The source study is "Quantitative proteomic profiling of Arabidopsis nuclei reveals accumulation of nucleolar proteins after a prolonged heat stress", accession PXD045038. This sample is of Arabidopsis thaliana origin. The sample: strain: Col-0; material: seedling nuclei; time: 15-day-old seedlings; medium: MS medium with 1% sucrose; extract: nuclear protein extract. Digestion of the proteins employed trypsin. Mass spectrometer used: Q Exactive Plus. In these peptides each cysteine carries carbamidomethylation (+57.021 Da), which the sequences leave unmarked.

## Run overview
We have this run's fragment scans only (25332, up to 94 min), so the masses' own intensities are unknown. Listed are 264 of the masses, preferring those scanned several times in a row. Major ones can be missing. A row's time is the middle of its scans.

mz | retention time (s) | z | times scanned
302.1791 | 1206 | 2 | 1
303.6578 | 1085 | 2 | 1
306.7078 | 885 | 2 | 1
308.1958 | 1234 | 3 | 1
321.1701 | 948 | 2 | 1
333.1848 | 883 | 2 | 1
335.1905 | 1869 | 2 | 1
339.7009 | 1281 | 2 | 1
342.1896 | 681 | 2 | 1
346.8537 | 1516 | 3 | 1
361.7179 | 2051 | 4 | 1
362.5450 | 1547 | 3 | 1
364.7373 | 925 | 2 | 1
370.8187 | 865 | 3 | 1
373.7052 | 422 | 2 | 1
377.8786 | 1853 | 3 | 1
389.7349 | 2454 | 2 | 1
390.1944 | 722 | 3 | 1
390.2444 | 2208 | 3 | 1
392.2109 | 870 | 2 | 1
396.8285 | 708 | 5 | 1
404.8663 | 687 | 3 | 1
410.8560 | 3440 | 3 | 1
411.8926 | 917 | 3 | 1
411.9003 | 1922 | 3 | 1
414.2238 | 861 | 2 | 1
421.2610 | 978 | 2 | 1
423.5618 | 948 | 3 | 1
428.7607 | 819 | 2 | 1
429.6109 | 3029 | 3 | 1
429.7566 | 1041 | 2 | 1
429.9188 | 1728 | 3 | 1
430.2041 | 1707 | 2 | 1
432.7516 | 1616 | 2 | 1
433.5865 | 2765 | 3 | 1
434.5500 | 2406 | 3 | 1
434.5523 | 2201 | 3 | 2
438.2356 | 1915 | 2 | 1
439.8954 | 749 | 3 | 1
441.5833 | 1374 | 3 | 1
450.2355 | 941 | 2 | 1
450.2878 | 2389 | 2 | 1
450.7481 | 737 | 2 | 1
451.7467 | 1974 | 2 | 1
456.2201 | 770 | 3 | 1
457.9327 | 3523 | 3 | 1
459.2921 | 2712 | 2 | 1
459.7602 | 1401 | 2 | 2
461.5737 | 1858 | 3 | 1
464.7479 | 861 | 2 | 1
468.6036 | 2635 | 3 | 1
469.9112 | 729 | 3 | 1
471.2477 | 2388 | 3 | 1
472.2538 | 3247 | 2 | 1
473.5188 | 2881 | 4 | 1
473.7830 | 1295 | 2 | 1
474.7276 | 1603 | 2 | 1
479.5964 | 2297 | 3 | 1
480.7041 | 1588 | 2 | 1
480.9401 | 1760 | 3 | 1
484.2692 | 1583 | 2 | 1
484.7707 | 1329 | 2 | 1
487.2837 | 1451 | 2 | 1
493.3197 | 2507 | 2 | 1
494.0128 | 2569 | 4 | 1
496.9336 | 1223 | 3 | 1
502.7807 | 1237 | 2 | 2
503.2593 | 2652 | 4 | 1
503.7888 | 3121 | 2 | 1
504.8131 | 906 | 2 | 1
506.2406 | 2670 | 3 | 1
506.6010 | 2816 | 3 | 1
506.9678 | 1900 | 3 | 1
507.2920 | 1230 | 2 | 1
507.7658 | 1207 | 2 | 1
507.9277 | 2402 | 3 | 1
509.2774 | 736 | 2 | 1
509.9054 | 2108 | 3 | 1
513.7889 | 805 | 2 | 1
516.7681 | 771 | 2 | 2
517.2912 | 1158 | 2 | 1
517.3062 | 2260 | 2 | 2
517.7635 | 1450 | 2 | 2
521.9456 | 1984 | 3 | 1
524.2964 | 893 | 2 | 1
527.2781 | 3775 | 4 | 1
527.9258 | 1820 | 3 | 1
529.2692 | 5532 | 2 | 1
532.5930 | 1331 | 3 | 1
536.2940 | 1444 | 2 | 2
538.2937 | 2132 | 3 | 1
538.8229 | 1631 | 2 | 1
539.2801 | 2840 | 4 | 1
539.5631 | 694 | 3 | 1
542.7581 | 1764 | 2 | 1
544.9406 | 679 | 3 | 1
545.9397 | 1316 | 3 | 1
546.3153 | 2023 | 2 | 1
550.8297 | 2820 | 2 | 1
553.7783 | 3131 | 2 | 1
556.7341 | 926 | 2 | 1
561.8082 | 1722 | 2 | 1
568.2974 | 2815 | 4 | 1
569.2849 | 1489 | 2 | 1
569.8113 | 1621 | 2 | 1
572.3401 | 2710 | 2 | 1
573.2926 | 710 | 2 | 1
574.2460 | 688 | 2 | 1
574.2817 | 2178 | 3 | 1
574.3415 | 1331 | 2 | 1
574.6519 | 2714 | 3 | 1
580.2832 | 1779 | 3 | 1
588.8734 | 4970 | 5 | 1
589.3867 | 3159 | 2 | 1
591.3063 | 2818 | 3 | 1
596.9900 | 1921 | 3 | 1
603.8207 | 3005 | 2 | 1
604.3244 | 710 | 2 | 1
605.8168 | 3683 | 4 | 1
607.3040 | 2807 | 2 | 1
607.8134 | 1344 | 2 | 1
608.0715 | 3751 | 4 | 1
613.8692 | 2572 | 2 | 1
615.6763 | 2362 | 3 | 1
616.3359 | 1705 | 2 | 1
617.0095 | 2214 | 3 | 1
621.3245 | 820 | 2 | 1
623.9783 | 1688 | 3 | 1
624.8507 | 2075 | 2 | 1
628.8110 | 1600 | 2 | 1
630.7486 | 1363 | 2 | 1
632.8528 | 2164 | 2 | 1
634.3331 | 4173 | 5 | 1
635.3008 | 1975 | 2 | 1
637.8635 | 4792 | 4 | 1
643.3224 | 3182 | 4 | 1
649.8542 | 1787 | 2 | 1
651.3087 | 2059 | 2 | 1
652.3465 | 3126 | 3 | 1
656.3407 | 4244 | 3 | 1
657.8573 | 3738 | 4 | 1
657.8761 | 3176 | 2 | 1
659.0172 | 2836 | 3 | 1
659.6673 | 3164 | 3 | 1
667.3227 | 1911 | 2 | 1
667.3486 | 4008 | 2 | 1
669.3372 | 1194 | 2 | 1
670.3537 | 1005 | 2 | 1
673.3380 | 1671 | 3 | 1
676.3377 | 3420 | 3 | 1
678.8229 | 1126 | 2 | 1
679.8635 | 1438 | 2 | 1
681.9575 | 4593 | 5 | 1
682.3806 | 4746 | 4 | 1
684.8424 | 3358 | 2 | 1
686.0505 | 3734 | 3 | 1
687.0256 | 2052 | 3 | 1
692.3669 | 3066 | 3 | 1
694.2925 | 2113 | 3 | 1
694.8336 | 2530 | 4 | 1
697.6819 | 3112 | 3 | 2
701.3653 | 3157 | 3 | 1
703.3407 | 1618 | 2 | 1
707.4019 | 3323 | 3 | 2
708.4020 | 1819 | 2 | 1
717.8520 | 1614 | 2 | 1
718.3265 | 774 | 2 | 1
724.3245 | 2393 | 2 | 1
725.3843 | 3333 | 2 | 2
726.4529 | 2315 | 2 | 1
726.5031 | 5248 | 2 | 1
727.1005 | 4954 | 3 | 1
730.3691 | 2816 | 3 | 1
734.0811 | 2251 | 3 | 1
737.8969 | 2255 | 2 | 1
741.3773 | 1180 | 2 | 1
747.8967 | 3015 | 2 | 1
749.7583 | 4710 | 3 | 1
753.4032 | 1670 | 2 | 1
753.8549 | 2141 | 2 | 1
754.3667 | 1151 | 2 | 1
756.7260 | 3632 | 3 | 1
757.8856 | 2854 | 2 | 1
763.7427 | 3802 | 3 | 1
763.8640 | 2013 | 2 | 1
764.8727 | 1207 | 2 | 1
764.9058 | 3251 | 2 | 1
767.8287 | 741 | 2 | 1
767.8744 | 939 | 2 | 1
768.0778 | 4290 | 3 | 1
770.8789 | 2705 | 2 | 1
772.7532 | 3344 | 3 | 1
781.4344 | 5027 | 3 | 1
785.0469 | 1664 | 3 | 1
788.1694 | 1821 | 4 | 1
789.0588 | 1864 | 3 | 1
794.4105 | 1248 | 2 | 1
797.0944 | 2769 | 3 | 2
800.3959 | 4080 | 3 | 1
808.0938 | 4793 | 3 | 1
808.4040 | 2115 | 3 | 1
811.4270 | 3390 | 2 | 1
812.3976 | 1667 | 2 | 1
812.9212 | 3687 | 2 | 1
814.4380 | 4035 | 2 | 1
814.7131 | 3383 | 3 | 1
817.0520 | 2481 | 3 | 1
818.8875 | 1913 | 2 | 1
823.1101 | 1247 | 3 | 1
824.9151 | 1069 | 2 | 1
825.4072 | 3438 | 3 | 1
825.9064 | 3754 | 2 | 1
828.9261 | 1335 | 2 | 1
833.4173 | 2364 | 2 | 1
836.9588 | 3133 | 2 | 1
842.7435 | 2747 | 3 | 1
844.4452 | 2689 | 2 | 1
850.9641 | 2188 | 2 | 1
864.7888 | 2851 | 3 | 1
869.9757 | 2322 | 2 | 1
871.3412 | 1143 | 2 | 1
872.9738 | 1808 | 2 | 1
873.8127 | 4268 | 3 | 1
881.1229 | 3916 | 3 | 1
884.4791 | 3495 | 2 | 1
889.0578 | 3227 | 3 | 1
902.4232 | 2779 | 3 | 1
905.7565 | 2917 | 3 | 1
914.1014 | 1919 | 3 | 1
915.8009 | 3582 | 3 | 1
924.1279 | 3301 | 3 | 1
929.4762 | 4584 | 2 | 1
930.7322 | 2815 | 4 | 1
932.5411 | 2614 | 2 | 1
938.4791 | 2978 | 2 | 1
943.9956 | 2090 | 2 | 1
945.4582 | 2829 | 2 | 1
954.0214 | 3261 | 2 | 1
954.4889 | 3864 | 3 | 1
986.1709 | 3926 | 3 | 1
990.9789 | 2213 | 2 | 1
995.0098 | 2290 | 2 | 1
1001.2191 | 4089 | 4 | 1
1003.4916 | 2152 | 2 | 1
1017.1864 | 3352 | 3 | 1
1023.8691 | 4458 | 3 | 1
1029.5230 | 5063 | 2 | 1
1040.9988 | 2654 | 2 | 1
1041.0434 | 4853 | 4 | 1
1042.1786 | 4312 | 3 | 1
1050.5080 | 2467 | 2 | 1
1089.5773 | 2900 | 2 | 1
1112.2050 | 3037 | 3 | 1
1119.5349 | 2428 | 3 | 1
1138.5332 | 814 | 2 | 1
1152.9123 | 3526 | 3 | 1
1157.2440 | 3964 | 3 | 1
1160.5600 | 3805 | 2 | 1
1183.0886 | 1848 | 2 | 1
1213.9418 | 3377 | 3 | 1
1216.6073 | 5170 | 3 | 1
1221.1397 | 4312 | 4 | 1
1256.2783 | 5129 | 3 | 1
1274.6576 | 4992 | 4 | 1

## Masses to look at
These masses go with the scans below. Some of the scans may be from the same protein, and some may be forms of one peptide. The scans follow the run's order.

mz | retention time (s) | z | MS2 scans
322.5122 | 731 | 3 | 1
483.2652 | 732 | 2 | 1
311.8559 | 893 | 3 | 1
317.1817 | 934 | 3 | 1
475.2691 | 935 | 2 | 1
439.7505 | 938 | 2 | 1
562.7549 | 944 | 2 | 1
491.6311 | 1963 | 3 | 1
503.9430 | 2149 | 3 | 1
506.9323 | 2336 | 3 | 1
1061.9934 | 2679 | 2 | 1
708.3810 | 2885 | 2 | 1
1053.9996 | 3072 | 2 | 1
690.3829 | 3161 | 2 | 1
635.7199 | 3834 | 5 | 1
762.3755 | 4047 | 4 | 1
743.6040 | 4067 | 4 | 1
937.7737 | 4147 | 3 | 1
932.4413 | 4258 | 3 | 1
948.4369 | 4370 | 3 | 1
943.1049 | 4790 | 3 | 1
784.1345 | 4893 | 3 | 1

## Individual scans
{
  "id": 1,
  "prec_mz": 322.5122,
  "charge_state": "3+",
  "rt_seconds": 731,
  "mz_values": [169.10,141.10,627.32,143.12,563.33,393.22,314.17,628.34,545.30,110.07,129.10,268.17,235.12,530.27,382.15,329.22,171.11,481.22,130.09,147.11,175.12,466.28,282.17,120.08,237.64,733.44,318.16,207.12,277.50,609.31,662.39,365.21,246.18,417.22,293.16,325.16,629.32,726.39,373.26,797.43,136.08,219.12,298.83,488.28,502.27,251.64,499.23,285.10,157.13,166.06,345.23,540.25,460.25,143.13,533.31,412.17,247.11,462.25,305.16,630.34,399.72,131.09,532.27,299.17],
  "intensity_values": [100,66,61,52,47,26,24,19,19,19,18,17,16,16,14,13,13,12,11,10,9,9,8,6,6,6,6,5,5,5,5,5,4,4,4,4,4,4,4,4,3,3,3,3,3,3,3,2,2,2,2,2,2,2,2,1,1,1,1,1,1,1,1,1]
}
Possible sequences:
  APAVPHM(ox)VK, probability 99%
Matched peaks:
147.11  y1
246.18  y2
393.22  y3
530.27  y4
627.32  y5
314.17  y5++
726.39  y6
797.43  y7
298.83  y8+++
169.10  b2
129.10  y1-H2O
130.09  y1-NH3
329.22  y3-CH4SO
466.28  y4-CH4SO
563.33  y5-CH4SO
282.17  y5-CH4SO++
662.39  y6-CH4SO
141.10  a2
143.12  internal-AV-CO
171.11  internal-AV
207.12  internal-PH-CO
219.12  internal-M(ox)V-CO
235.12  internal-PH
247.11  internal-M(ox)V
268.17  internal-PAV
285.10  internal-HM(ox)
365.21  internal-PAVP
382.15  internal-PHM(ox)
481.22  internal-VPHM(ox)
502.27  internal-PAVPH
110.07  imm H

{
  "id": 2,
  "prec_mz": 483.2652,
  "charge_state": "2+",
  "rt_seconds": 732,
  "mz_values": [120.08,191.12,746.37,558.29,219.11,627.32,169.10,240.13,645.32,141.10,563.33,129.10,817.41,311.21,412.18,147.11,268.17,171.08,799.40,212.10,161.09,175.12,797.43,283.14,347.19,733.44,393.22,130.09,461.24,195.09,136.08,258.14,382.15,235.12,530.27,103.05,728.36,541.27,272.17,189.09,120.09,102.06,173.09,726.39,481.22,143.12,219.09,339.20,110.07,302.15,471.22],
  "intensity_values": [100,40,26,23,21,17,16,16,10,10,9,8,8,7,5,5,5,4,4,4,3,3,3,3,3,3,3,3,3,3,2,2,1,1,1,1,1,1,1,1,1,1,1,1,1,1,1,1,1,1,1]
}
The same neutral mass as scan 1, at another charge and at about the same time. The peaks in common include scan 1's b2, y1, y3, y4, y5, y6 and y7.
Possible sequences:
  APAVPHM(ox)VK, probability 99%
Matched peaks:
147.11  y1
393.22  y3
530.27  y4
627.32  y5
726.39  y6
797.43  y7
169.10  b2
240.13  b3
339.20  b4
129.10  y1-H2O
130.09  y1-NH3
563.33  y5-CH4SO
141.10  a2
110.07  imm H
Looks chimeric with: FATSPNAEK (2+), giving b2 219.11, y3 347.19, y5 558.29, y6 645.32, y7 746.37

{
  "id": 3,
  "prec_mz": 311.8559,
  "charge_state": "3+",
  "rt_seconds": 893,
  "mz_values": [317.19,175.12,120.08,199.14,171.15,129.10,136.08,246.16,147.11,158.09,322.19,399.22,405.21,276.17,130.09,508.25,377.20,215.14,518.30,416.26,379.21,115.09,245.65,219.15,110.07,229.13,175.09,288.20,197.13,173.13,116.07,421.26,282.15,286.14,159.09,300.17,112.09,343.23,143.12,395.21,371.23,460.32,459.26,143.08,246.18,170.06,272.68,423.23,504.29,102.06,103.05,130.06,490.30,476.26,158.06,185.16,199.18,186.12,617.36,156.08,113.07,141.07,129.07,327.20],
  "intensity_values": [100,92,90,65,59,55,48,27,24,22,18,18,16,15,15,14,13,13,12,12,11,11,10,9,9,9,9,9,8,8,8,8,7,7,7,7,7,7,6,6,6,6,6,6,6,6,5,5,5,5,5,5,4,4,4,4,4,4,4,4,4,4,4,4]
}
Possible sequences:
  FKEIVAAR, probability 98%
Matched peaks:
175.12  y1
246.16  y2
317.19  y3
416.26  y4
276.17  b2
405.21  b3
518.30  b4
617.36  b5
158.09  y1-NH3
229.13  y2-NH3
300.17  y3-NH3
115.09  internal-AA-CO
143.08  internal-AA
371.23  internal-KEI
102.06  imm E
112.09  imm R-NH3
120.08  imm F

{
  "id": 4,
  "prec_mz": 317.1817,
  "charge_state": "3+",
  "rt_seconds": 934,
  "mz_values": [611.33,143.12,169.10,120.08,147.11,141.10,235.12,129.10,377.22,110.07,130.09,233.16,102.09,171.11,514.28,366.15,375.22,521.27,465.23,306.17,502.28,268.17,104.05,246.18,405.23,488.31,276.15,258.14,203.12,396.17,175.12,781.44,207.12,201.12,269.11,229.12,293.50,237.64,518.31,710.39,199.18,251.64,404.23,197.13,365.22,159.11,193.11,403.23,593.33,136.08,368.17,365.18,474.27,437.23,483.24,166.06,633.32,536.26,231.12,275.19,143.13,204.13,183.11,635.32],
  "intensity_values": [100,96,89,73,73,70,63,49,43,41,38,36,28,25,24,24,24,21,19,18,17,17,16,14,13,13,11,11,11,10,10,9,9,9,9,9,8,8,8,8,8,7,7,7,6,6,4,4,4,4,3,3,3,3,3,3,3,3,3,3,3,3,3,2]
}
Against scan 1, this peptide measures about 15.99 Da lighter. Recurring here: that scan's b2, y1 and y2. Shifted by that mass, divided by the ion's charge: scan 1's y3 to 377.22, y4 to 514.28, y5 to 611.33, y5++ to 306.17, y6 to 710.39.
Possible sequences:
  APAVPHMVK, probability 99%
Matched peaks:
147.11  y1
246.18  y2
377.22  y3
514.28  y4
611.33  y5
306.17  y5++
710.39  y6
781.44  y7
293.50  y8+++
169.10  b2
129.10  y1-H2O
130.09  y1-NH3
141.10  a2
143.12  internal-AV-CO
171.11  internal-AV
197.13  internal-VP
203.12  internal-MV-CO
231.12  internal-MV
235.12  internal-PH
268.17  internal-PAV
269.11  internal-HM
366.15  internal-PHM
368.17  internal-HMV
465.23  internal-VPHM
502.28  internal-PAVPH
104.05  imm M
110.07  imm H

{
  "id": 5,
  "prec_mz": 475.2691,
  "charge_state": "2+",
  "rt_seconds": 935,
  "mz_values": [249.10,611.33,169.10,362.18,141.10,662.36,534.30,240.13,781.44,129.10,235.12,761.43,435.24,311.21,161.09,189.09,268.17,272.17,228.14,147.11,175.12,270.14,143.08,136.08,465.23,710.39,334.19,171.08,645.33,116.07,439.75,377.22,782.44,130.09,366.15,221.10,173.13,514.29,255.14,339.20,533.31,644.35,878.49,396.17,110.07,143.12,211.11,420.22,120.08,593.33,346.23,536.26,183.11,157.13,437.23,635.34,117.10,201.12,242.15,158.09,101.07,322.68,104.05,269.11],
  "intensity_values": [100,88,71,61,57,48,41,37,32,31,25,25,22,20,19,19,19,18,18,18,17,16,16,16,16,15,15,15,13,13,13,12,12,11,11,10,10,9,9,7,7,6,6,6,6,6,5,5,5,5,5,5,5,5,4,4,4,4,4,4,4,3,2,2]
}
Same neutral mass as scan 4, in a different charge state and at about the same time. Shared peaks include scan 4's b2, y1, y3, y4, y5, y6 and y7.
Possible sequences:
  APAVPHMVK, probability 99%
Matched peaks:
147.11  y1
377.22  y3
514.29  y4
611.33  y5
710.39  y6
781.44  y7
878.49  y8
439.75  y8++
169.10  b2
240.13  b3
339.20  b4
129.10  y1-H2O
130.09  y1-NH3
141.10  a2
311.21  a4
268.17  internal-PAV
334.19  internal-VPH
465.23  internal-VPHM
104.05  imm M
110.07  imm H
Looks chimeric with: STVQVYPR (2+), giving y1 175.12, b2 189.09, y2 272.17, y3 435.24, y4 534.30, y5 662.36, y6 761.43

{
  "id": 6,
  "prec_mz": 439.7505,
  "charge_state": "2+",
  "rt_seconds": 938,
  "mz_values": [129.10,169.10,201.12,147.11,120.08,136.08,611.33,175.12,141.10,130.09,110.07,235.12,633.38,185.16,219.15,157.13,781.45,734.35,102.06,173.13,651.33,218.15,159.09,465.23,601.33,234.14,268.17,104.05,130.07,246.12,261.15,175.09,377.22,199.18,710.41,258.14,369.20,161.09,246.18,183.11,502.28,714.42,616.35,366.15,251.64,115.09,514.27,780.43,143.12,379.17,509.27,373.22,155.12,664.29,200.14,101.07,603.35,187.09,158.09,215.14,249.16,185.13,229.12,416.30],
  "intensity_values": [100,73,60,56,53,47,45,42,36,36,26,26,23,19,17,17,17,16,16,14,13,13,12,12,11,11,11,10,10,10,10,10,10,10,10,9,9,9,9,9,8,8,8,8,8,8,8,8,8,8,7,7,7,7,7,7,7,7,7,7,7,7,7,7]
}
Relative to scan 4, this peptide measures about 71.04 Da lighter. Shared peaks include that scan's y1, y2, y3, y4, y5 and y7.
Possible sequences:
  PAVPHMVK, probability 99%
Matched peaks:
147.11  y1
246.18  y2
377.22  y3
514.27  y4
611.33  y5
710.41  y6
781.45  y7
169.10  b2
268.17  b3
502.28  b5
251.64  b5++
129.10  y1-H2O
130.09  y1-NH3
141.10  a2
465.23  internal-VPHM
104.05  imm M
110.07  imm H

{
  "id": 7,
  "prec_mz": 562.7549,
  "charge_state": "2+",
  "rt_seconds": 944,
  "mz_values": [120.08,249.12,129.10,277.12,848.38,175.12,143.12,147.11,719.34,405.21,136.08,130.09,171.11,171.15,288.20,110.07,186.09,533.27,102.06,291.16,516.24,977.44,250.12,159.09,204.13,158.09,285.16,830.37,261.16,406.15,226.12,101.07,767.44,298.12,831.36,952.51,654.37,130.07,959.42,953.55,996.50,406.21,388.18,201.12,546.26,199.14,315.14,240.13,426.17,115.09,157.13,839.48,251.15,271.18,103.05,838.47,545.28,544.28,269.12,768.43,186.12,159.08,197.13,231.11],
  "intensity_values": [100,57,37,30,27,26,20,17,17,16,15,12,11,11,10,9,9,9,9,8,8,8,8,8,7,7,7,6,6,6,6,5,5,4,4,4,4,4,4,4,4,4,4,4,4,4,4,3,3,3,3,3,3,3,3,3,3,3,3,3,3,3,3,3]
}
Possible sequences:
  FEEWQNSGK, probability 99%
Matched peaks:
147.11  y1
204.13  y2
291.16  y3
405.21  y4
533.27  y5
719.34  y6
848.38  y7
977.44  y8
277.12  b2
129.10  y1-H2O
130.09  y1-NH3
186.12  y2-H2O
388.18  y4-NH3
516.24  y5-NH3
830.37  y7-H2O
831.36  y7-NH3
959.42  y8-H2O
249.12  a2
101.07  imm Q
102.06  imm E
120.08  imm F
159.09  imm W

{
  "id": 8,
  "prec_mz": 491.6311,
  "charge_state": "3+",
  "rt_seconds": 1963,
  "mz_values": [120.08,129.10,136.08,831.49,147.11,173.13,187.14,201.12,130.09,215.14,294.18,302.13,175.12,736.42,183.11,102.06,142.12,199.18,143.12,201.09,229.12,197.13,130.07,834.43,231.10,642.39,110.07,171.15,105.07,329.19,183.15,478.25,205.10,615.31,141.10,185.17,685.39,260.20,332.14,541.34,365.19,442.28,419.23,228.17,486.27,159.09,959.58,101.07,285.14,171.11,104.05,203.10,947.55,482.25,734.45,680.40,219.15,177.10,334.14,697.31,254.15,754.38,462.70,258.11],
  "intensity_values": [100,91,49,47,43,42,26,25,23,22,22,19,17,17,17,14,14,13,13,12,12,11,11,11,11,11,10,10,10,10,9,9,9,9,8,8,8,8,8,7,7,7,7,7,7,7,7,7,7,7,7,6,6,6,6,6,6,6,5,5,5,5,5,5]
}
Possible sequences:
  ITEAVKPPTLYIK, probability 99%
Matched peaks:
147.11  y1
260.20  y2
734.45  y6
831.49  y7
959.58  y8
680.40  y12++
215.14  b2
642.39  b6
129.10  y1-H2O
130.09  y1-NH3
197.13  b2-H2O
187.14  a2
302.13  internal-TEA
685.39  internal-PPTLYI
102.06  imm E
136.08  imm Y

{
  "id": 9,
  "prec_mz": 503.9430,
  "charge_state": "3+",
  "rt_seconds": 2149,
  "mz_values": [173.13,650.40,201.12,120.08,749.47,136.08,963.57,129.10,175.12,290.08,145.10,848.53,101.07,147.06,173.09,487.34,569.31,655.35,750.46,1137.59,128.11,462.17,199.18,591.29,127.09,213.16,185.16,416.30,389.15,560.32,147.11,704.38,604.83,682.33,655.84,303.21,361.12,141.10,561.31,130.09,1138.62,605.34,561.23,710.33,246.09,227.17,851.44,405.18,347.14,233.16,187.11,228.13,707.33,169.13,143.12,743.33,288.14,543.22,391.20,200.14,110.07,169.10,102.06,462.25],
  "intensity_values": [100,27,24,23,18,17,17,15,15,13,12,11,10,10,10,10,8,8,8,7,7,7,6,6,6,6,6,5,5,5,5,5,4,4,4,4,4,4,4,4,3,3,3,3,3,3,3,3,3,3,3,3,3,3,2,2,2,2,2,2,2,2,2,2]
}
Possible sequences:
  LSTAQKYCQAVLK, probability 90%
Matched peaks:
147.11  y1
1137.59  y9
569.31  y9++
604.83  y10++
655.35  y11++
201.12  b2
129.10  y1-H2O
130.09  y1-NH3
173.13  a2
101.07  imm Q
136.08  imm Y

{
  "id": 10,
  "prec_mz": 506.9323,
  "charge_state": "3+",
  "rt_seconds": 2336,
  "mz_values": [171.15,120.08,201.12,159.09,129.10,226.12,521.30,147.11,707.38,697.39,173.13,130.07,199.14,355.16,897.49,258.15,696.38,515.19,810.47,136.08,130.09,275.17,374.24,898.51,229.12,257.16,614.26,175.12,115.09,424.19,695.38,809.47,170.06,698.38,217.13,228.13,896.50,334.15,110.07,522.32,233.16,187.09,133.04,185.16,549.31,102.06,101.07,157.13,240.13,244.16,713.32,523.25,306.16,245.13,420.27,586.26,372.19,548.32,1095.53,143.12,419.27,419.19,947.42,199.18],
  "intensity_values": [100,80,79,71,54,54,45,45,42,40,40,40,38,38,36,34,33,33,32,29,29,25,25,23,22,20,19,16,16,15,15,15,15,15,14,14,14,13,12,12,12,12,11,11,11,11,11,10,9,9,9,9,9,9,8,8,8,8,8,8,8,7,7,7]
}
Possible sequences:
  VVPQECVWFVQK, probability 99%
Matched peaks:
147.11  y1
275.17  y2
374.24  y3
521.30  y4
707.38  y5
1095.53  y8
199.14  b2
713.32  b6
129.10  y1-H2O
130.09  y1-NH3
257.16  y2-H2O
258.15  y2-NH3
171.15  a2
355.16  internal-PQE
614.26  internal-PQECV
101.07  imm Q
102.06  imm E
120.08  imm F
133.04  imm C(cam)
159.09  imm W

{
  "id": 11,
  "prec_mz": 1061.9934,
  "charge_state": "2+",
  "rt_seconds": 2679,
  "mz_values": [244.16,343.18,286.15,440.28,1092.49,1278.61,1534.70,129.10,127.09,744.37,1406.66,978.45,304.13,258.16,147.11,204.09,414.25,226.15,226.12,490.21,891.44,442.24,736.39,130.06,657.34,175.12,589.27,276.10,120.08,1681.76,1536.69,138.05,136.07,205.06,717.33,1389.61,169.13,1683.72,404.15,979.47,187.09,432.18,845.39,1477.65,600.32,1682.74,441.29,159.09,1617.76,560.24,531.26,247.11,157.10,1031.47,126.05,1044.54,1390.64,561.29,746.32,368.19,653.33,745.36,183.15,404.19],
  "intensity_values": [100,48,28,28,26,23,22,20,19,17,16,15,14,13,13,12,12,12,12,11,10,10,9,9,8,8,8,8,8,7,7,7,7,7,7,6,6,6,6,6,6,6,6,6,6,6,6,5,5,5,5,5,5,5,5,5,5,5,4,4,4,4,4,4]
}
Possible sequences:
  VWGVM(ox)GAQWNSFSGCPVPK, probability 99%
Matched peaks:
147.11  y1
244.16  y2
440.28  y4
600.32  y5
657.34  y6
744.37  y7
891.44  y8
1092.49  y10
1278.61  y11
1406.66  y12
1534.70  y14
1681.76  y15
286.15  b2
343.18  b3
442.24  b4
717.33  b7
845.39  b8
1031.47  b9
1683.72  b15
129.10  y1-H2O
226.15  y2-H2O
1389.61  y12-NH3
258.16  a2
414.25  a4
157.10  internal-GV
205.06  internal-M(ox)G
247.11  internal-VM(ox)
276.10  internal-M(ox)GA
304.13  internal-GVM(ox)
490.21  internal-WGVM(ox)
120.08  imm F
159.09  imm W

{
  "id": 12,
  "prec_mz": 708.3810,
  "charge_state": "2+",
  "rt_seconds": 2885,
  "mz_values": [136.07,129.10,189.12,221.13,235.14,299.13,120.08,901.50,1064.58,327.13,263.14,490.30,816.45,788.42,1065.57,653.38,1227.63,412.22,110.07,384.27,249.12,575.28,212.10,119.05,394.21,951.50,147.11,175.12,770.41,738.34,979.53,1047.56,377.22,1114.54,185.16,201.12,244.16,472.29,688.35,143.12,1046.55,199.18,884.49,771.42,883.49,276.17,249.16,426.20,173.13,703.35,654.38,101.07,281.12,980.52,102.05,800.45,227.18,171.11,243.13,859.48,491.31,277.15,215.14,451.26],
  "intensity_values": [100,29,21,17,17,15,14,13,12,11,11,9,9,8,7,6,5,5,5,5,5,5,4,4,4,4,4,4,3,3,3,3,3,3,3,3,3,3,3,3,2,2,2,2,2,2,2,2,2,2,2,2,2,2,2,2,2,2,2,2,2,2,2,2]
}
Possible sequences:
  TFKLPNSIYYVA, probability 99%
Matched peaks:
189.12  y2
249.12  b2
377.22  b3
490.30  b4
788.42  b7
901.50  b8
451.26  b8++
1064.58  b9
1227.63  b10
171.11  y2-H2O
472.29  b4-H2O
770.41  b7-H2O
883.49  b8-H2O
884.49  b8-NH3
1046.55  b9-H2O
1047.56  b9-NH3
221.13  a2
173.13  internal-SI-CO
201.12  internal-SI
212.10  internal-PN
235.14  internal-YV-CO
249.16  internal-IY-CO
263.14  internal-YV
276.17  internal-FK
277.15  internal-IY
281.12  internal-PNS-H2O
299.13  internal-PNS
327.13  internal-YY
412.22  internal-LPNS
575.28  internal-PNSIY
738.34  internal-PNSIYY
120.08  imm F
136.07  imm Y

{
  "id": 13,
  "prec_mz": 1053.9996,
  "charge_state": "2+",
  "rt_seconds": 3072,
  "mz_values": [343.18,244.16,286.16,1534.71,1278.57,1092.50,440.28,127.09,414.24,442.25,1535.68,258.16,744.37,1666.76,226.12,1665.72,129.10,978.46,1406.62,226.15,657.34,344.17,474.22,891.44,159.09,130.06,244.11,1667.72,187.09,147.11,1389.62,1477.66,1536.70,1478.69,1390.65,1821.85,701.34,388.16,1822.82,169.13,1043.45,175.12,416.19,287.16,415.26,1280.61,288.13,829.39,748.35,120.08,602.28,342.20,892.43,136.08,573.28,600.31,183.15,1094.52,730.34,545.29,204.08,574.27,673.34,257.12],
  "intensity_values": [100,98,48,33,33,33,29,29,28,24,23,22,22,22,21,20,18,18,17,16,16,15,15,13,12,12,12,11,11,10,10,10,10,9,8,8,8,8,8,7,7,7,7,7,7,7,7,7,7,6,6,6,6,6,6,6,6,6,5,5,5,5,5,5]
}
Against scan 11, this peptide measures about 15.99 Da lighter. Shared peaks include scan 11's y2, y4, y5, y6, y7, y8, y10 and y14. Moved by the same mass: that scan's b7 to 701.34, b8 to 829.39, b15 to 1667.72.
Possible sequences:
  VWGVMGAQWNSFSGCPVPK, probability 99%
Matched peaks:
147.11  y1
244.16  y2
440.28  y4
600.31  y5
657.34  y6
744.37  y7
891.44  y8
978.46  y9
1092.50  y10
1278.57  y11
1406.62  y12
1477.66  y13
1534.71  y14
1665.72  y15
1821.85  y17
286.16  b2
343.18  b3
442.25  b4
573.28  b5
701.34  b7
829.39  b8
1667.72  b15
129.10  y1-H2O
226.15  y2-H2O
1389.62  y12-NH3
730.34  y13-H2O++
258.16  a2
414.24  a4
545.29  a5
673.34  a7
244.11  internal-WG
257.12  internal-GAQ
288.13  internal-GVM
388.16  internal-WNS
474.22  internal-WGVM
120.08  imm F
159.09  imm W

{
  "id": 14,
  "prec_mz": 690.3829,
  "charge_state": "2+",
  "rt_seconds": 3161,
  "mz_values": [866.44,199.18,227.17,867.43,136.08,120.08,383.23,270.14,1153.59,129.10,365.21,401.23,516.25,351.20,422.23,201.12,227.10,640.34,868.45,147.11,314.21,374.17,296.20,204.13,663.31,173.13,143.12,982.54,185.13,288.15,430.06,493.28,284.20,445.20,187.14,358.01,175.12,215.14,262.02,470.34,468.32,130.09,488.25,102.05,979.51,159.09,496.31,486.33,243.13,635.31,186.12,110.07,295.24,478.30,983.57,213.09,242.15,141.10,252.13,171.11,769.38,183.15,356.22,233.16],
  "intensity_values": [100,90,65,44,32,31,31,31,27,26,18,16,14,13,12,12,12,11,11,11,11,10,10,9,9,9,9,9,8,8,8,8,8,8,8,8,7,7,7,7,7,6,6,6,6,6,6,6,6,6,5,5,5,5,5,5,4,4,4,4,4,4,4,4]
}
Possible sequences:
  LLSSIPEFAAFGK, probability 99%
Matched peaks:
147.11  y1
204.13  y2
351.20  y3
422.23  y4
493.28  y5
640.34  y6
769.38  y7
866.44  y8
979.51  y9
1153.59  y11
227.17  b2
314.21  b3
401.23  b4
129.10  y1-H2O
130.09  y1-NH3
186.12  y2-H2O
296.20  b3-H2O
383.23  b4-H2O
496.31  b5-H2O
199.18  a2
173.13  internal-LS-CO
201.12  internal-LS
227.10  internal-PE
270.14  internal-LSS-H2O
288.15  internal-LSS
374.17  internal-PEF
445.20  internal-PEFA
663.31  internal-PEFAAF
102.05  imm E
120.08  imm F

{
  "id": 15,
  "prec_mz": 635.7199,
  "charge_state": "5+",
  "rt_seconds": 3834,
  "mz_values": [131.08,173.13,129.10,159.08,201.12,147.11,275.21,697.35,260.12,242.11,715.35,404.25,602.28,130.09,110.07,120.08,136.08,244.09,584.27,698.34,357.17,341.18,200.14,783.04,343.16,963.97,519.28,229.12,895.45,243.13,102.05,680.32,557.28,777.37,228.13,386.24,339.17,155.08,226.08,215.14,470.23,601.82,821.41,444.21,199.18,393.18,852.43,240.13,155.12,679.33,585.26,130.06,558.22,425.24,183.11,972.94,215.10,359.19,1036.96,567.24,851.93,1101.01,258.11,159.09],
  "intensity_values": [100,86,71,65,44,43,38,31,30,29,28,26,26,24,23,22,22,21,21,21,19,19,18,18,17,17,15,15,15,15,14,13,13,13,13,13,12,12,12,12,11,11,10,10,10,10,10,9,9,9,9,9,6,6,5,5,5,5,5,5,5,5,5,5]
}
Possible sequences:
  SATVENLIEAGYHSWSNLLLRGEDDEKK, probability 99%
Matched peaks:
147.11  y1
275.21  y2
404.25  y3
519.28  y4
601.82  y10++
851.93  y14++
895.45  y15++
963.97  y16++
697.35  y17+++
783.04  y20+++
159.08  b2
260.12  b3
359.19  b4
602.28  b6
715.35  b7
129.10  y1-H2O
130.09  y1-NH3
386.24  y3-H2O
1101.01  y19-NH3++
242.11  b3-H2O
341.18  b4-H2O
470.23  b5-H2O
584.27  b6-H2O
698.34  b7-NH3
131.08  a2
173.13  internal-TV-CO
183.11  internal-TV-H2O
200.14  internal-NL-CO
201.12  internal-TV
215.14  internal-IE-CO
226.08  internal-EN-H2O
228.13  internal-NL
229.12  internal-VE
243.13  internal-IE
244.09  internal-EN
258.11  internal-EAG
339.17  internal-ENL-H2O
343.16  internal-VEN
357.17  internal-ENL
444.21  internal-TVEN
102.05  imm E
110.07  imm H
136.08  imm Y
159.09  imm W
852.43  y14++ M+1

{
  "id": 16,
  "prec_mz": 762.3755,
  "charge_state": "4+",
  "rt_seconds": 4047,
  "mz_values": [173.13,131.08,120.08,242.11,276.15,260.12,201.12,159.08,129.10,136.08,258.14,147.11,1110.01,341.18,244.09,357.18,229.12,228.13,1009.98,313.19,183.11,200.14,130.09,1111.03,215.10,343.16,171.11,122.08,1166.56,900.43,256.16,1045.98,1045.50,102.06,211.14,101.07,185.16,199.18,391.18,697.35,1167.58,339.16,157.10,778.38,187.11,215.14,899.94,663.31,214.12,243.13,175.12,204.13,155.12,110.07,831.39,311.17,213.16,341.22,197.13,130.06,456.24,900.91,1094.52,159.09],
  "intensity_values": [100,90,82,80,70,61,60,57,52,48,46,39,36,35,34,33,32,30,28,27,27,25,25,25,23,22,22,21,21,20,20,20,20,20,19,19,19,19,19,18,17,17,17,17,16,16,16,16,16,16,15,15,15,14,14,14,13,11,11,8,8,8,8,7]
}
Against scan 15, the neutral mass is about 128.09 Da lighter. Recurring here: scan 15's b2, b3 and y1. Shifted by that mass, divided by the ion's charge: scan 15's y3 to 276.15 (y2 here), y4 to 391.18 (y3 here), y16++ to 899.94 (y15++ here).
Possible sequences:
  SATVENLIEAGYHSWSNLLLRGEDDEK, probability 90%
Matched peaks:
147.11  y1
276.15  y2
391.18  y3
899.94  y15++
1009.98  y17++
1045.50  y18++
1110.01  y19++
1166.56  y20++
159.08  b2
260.12  b3
129.10  y1-H2O
130.09  y1-NH3
258.14  y2-H2O
242.11  b3-H2O
341.18  b4-H2O
697.35  b7-H2O
131.08  a2
173.13  internal-TV-CO
183.11  internal-TV-H2O
200.14  internal-NL-CO
201.12  internal-TV
215.14  internal-IE-CO
228.13  internal-NL
229.12  internal-VE
243.13  internal-IE
244.09  internal-EN
341.22  internal-NLI
343.16  internal-VEN
357.18  internal-ENL
456.24  internal-VENL
102.06  imm E
110.07  imm H
136.08  imm Y
159.09  imm W

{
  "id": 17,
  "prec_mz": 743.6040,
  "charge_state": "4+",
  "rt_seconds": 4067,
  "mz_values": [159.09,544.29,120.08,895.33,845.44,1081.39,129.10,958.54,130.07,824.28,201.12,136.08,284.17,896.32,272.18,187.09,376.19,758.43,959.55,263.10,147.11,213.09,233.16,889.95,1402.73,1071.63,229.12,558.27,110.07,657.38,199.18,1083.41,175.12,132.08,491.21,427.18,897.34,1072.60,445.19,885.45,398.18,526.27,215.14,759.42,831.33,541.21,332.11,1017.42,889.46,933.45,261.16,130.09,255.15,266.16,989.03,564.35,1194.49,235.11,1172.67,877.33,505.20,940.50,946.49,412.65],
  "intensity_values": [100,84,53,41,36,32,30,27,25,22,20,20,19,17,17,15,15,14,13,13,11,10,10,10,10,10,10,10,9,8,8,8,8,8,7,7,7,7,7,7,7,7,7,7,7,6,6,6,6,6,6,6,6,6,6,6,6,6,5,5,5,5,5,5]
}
Possible sequences:
  KTCDGM(ox)DAWIFDIDDTLLSTIPYHK, probability 99%
Matched peaks:
147.11  y1
284.17  y2
544.29  y4
657.38  y5
758.43  y6
845.44  y7
958.54  y8
1071.63  y9
1172.67  y10
1402.73  y12
889.46  y15++
505.20  b4
824.28  b7
412.65  b7++
895.33  b8
1081.39  b9
541.21  b9++
1194.49  b10
129.10  y1-H2O
130.09  y1-NH3
266.16  y2-H2O
831.33  b8-CH4SO
877.33  b8-H2O
1017.42  b9-CH4SO
201.12  internal-LS
215.14  internal-TL
229.12  internal-DI
233.16  internal-IF-CO
261.16  internal-IF
263.10  internal-FD
332.11  internal-DDT
376.19  internal-IFD
398.18  internal-PYH
491.21  internal-FDID
110.07  imm H
120.08  imm F
136.08  imm Y
159.09  imm W
889.95  y15++ M+1

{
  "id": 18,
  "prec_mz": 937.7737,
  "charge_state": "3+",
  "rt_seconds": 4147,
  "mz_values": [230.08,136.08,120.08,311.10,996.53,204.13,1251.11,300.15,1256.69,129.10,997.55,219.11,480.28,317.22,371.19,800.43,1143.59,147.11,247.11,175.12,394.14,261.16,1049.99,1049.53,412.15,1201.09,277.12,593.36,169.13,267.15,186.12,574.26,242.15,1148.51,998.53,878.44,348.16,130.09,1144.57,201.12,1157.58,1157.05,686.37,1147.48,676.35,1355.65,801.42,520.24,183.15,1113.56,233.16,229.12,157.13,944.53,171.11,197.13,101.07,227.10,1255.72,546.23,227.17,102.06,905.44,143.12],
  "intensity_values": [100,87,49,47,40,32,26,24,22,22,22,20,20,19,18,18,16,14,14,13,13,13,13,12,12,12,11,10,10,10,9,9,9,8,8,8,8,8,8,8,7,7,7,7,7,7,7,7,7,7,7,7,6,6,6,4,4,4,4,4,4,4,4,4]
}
Possible sequences:
  YM(ox)TSSQYEDDVERAVDEAILYLGK, probability 90%
Matched peaks:
147.11  y1
204.13  y2
317.22  y3
480.28  y4
593.36  y5
1049.53  y18++
1113.56  y19++
1157.05  y20++
1251.11  y22++
311.10  b2
412.15  b3
129.10  y1-H2O
130.09  y1-NH3
186.12  y2-H2O
247.11  b2-CH4SO
394.14  b3-H2O
101.07  imm Q
102.06  imm E
136.08  imm Y

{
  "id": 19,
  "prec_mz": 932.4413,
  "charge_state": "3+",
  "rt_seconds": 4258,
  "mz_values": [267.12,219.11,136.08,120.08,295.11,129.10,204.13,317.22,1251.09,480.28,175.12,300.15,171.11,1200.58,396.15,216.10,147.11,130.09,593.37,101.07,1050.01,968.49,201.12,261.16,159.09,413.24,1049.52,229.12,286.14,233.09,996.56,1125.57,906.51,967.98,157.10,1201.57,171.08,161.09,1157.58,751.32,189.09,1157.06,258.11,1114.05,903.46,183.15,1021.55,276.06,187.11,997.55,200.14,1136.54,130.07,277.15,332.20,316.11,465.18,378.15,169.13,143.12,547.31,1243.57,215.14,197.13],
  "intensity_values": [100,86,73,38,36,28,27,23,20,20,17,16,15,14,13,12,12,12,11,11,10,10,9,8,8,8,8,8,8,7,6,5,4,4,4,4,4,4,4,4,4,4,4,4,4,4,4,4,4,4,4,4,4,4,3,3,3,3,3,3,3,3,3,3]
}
Compared with scan 18, the neutral mass is about 16.00 Da lighter. The peaks in common include scan 18's y1, y2, y3, y4, y5, y18++, y20++ and y22++. Shifted by that mass: scan 18's b2 to 295.11, b3 to 396.15.
Possible sequences:
  YMTSSQYEDDVERAVDEAILYLGK, probability 99%
Matched peaks:
147.11  y1
204.13  y2
317.22  y3
480.28  y4
593.37  y5
906.51  y8
1021.55  y9
903.46  y16++
967.98  y17++
1049.52  y18++
1157.06  y20++
1200.58  y21++
1251.09  y22++
295.11  b2
396.15  b3
129.10  y1-H2O
130.09  y1-NH3
187.11  y2-NH3
378.15  b3-H2O
465.18  b4-H2O
267.12  a2
143.12  internal-AV-CO
171.11  internal-AV
201.12  internal-VE-CO
216.10  internal-SQ
229.12  internal-VE
233.09  internal-MT
277.15  internal-LY
316.11  internal-DEA
101.07  imm Q
136.08  imm Y

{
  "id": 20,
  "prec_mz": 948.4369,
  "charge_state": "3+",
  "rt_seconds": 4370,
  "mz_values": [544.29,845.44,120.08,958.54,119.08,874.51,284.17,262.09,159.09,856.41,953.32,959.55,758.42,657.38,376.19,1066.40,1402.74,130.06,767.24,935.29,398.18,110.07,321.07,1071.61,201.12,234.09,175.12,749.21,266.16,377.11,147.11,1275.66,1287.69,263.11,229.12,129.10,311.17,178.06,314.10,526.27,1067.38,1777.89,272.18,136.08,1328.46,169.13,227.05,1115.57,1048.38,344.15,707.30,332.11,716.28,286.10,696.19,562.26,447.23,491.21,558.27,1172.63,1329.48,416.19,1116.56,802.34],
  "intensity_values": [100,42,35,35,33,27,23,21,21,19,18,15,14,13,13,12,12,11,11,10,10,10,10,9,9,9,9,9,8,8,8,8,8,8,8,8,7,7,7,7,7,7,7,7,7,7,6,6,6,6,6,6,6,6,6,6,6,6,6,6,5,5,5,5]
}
Relative to scan 17, the neutral mass is about 128.10 Da lighter. Recurring here: scan 17's y2, y4, y5, y6, y7, y8, y9 and y12. Moved by the same mass: scan 17's b4 to 377.11 (b3 here), b7 to 696.19 (b6 here), b8 to 767.24 (b7 here), b10 to 1066.40 (b9 here).
Possible sequences:
  TCDGM(ox)DAWIFDIDDTLLSTIPYHK, probability 99%
Matched peaks:
147.11  y1
284.17  y2
447.23  y3
544.29  y4
657.38  y5
758.42  y6
845.44  y7
958.54  y8
1071.61  y9
1287.69  y11
1402.74  y12
1777.89  y15
262.09  b2
377.11  b3
696.19  b6
767.24  b7
953.32  b8
1066.40  b9
129.10  y1-H2O
266.16  y2-H2O
526.27  y4-H2O
749.21  b7-H2O
935.29  b8-H2O
1048.38  b9-H2O
234.09  a2
201.12  internal-LS
229.12  internal-DI
314.10  internal-DDT-H2O
332.11  internal-DDT
344.15  internal-DID
376.19  internal-IFD
110.07  imm H
120.08  imm F
136.08  imm Y
159.09  imm W

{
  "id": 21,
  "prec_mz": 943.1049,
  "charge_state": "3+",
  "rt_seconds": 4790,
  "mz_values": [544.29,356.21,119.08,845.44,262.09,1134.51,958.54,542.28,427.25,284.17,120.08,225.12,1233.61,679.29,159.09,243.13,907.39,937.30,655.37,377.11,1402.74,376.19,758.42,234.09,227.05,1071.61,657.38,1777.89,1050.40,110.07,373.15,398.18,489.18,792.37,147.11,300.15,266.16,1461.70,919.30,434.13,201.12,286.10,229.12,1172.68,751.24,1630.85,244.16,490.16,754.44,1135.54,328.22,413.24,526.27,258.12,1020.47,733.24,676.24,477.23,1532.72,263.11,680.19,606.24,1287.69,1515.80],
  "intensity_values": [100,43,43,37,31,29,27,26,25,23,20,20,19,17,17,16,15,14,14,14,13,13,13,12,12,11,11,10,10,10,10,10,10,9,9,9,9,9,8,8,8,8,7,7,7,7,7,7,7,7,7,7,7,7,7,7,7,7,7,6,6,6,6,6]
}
Against scan 20, this peptide measures about 16.00 Da lighter. Recurring here: that scan's y5, y6, y7, y8, y9, y11, y12 and y15. Shifted by that mass: scan 20's b6 to 680.19, b7 to 751.24, b8 to 937.30, b9 to 1050.40.
Possible sequences:
  TCDGMDAWIFDIDDTLLSTIPYHK, probability 99%
Matched peaks:
147.11  y1
284.17  y2
544.29  y4
657.38  y5
758.42  y6
845.44  y7
958.54  y8
1071.61  y9
1172.68  y10
1287.69  y11
1402.74  y12
1515.80  y13
1630.85  y14
1777.89  y15
262.09  b2
377.11  b3
434.13  b4
680.19  b6
751.24  b7
937.30  b8
1050.40  b9
266.16  y2-H2O
526.27  y4-H2O
733.24  b7-H2O
919.30  b8-H2O
234.09  a2
201.12  internal-LS
229.12  internal-DI
258.12  internal-AW
328.22  internal-TLL
376.19  internal-IFD
398.18  internal-PYH
110.07  imm H
120.08  imm F
159.09  imm W

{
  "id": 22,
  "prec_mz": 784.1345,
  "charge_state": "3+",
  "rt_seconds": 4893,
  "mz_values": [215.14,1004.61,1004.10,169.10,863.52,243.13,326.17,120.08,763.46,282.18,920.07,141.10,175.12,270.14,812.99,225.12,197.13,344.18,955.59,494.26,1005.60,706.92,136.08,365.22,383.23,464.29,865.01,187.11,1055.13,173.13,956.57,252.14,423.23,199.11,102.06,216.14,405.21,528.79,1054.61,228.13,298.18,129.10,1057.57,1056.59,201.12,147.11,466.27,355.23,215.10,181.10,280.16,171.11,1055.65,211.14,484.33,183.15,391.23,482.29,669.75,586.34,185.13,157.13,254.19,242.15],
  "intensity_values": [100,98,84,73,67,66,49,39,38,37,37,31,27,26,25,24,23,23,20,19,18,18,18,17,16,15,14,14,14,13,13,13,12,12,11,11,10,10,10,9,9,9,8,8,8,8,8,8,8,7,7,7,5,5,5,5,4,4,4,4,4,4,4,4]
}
Possible sequences:
  ELTPAITVLQLFLSSPRPVLR, probability 99%
Matched peaks:
175.12  y1
484.33  y4
586.34  y10++
706.92  y12++
763.46  y13++
812.99  y14++
863.52  y15++
920.07  y16++
955.59  y17++
1004.10  y18++
243.13  b2
344.18  b3
225.12  b2-H2O
326.17  b3-H2O
423.23  b4-H2O
494.26  b5-H2O
102.06  a1
215.14  a2
141.10  internal-PA-CO
157.13  internal-AI-CO
169.10  internal-PA
171.11  internal-TP-CO
173.13  internal-TV-CO
181.10  internal-TP-H2O
185.13  internal-AI
197.13  internal-PV
199.11  internal-TP
201.12  internal-TV
242.15  internal-LQ
252.14  internal-TPA-H2O
270.14  internal-TPA
282.18  internal-PAI
355.23  internal-LQL
383.23  internal-LTPA
482.29  internal-PAITV
120.08  imm F

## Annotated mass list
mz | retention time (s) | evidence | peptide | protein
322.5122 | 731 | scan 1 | APAVPHM(ox)VK | Uncharacterized protein (A0A178UIR5)
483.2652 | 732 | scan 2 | APAVPHM(ox)VK | Uncharacterized protein (A0A178UIR5)
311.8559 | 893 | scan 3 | FKEIVAAR | TIF3C1
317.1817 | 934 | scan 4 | APAVPHMVK | Uncharacterized protein (A0A178UIR5)
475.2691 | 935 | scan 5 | APAVPHMVK | Uncharacterized protein (A0A178UIR5)
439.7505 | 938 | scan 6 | PAVPHMVK | Uncharacterized protein (A0A178UIR5)
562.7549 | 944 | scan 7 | FEEWQNSGK | Uncharacterized protein (A0A178UIR5)
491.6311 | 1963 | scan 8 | ITEAVKPPTLYIK | TIF3C1
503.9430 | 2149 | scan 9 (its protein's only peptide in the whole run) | LSTAQKYCQAVLK | SEC16B (rests on one peptide)
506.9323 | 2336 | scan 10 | VVPQECVWFVQK | Uncharacterized protein (A0A178UIR5)
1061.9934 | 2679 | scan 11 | VWGVM(ox)GAQWNSFSGCPVPK | Uncharacterized protein (A0A178UIR5)
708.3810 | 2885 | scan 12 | TFKLPNSIYYVA | Uncharacterized protein (A0A178UIR5)
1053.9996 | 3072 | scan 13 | VWGVMGAQWNSFSGCPVPK | Uncharacterized protein (A0A178UIR5)
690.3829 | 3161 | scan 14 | LLSSIPEFAAFGK | At4g34450
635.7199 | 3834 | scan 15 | SATVENLIEAGYHSWSNLLLRGEDDEKK | Uncharacterized protein (A0A178UIR5)
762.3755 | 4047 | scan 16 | SATVENLIEAGYHSWSNLLLRGEDDEK | Uncharacterized protein (A0A178UIR5)
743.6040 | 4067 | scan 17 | KTCDGM(ox)DAWIFDIDDTLLSTIPYHK | Uncharacterized protein (A0A178UIR5)
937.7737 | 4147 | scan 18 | YM(ox)TSSQYEDDVERAVDEAILYLGK | Uncharacterized protein (A0A178UIR5)
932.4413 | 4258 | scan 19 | YMTSSQYEDDVERAVDEAILYLGK | Uncharacterized protein (A0A178UIR5)
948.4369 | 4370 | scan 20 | TCDGM(ox)DAWIFDIDDTLLSTIPYHK | Uncharacterized protein (A0A178UIR5)
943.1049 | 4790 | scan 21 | TCDGMDAWIFDIDDTLLSTIPYHK | Uncharacterized protein (A0A178UIR5)
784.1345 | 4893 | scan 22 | ELTPAITVLQLFLSSPRPVLR | At4g34450

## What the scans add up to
- Scans 1, 2, 4, 5, 6, 7, 10, 11, 12, 13, 15, 16, 17, 18, 19, 20 and 21: 11 peptides of Uncharacterized protein (AXX17_At5g42130, A0A178UIR5). These scans cover residues 73-108, 114-138, 153-170, 194-221, 241-259 and 261-272 of its 272 residues.
- Scans 3 and 8: 2 peptides of Eukaryotic translation initiation factor 3 subunit C (TIF3C1, O49160). These scans cover residues 99-111 and 246-253 of its 900 residues.
- Scans 14 and 22: 2 peptides of Coatomer subunit gamma (At4g34450, Q0WW26). These scans cover residues 289-309 and 625-637 of its 886 residues.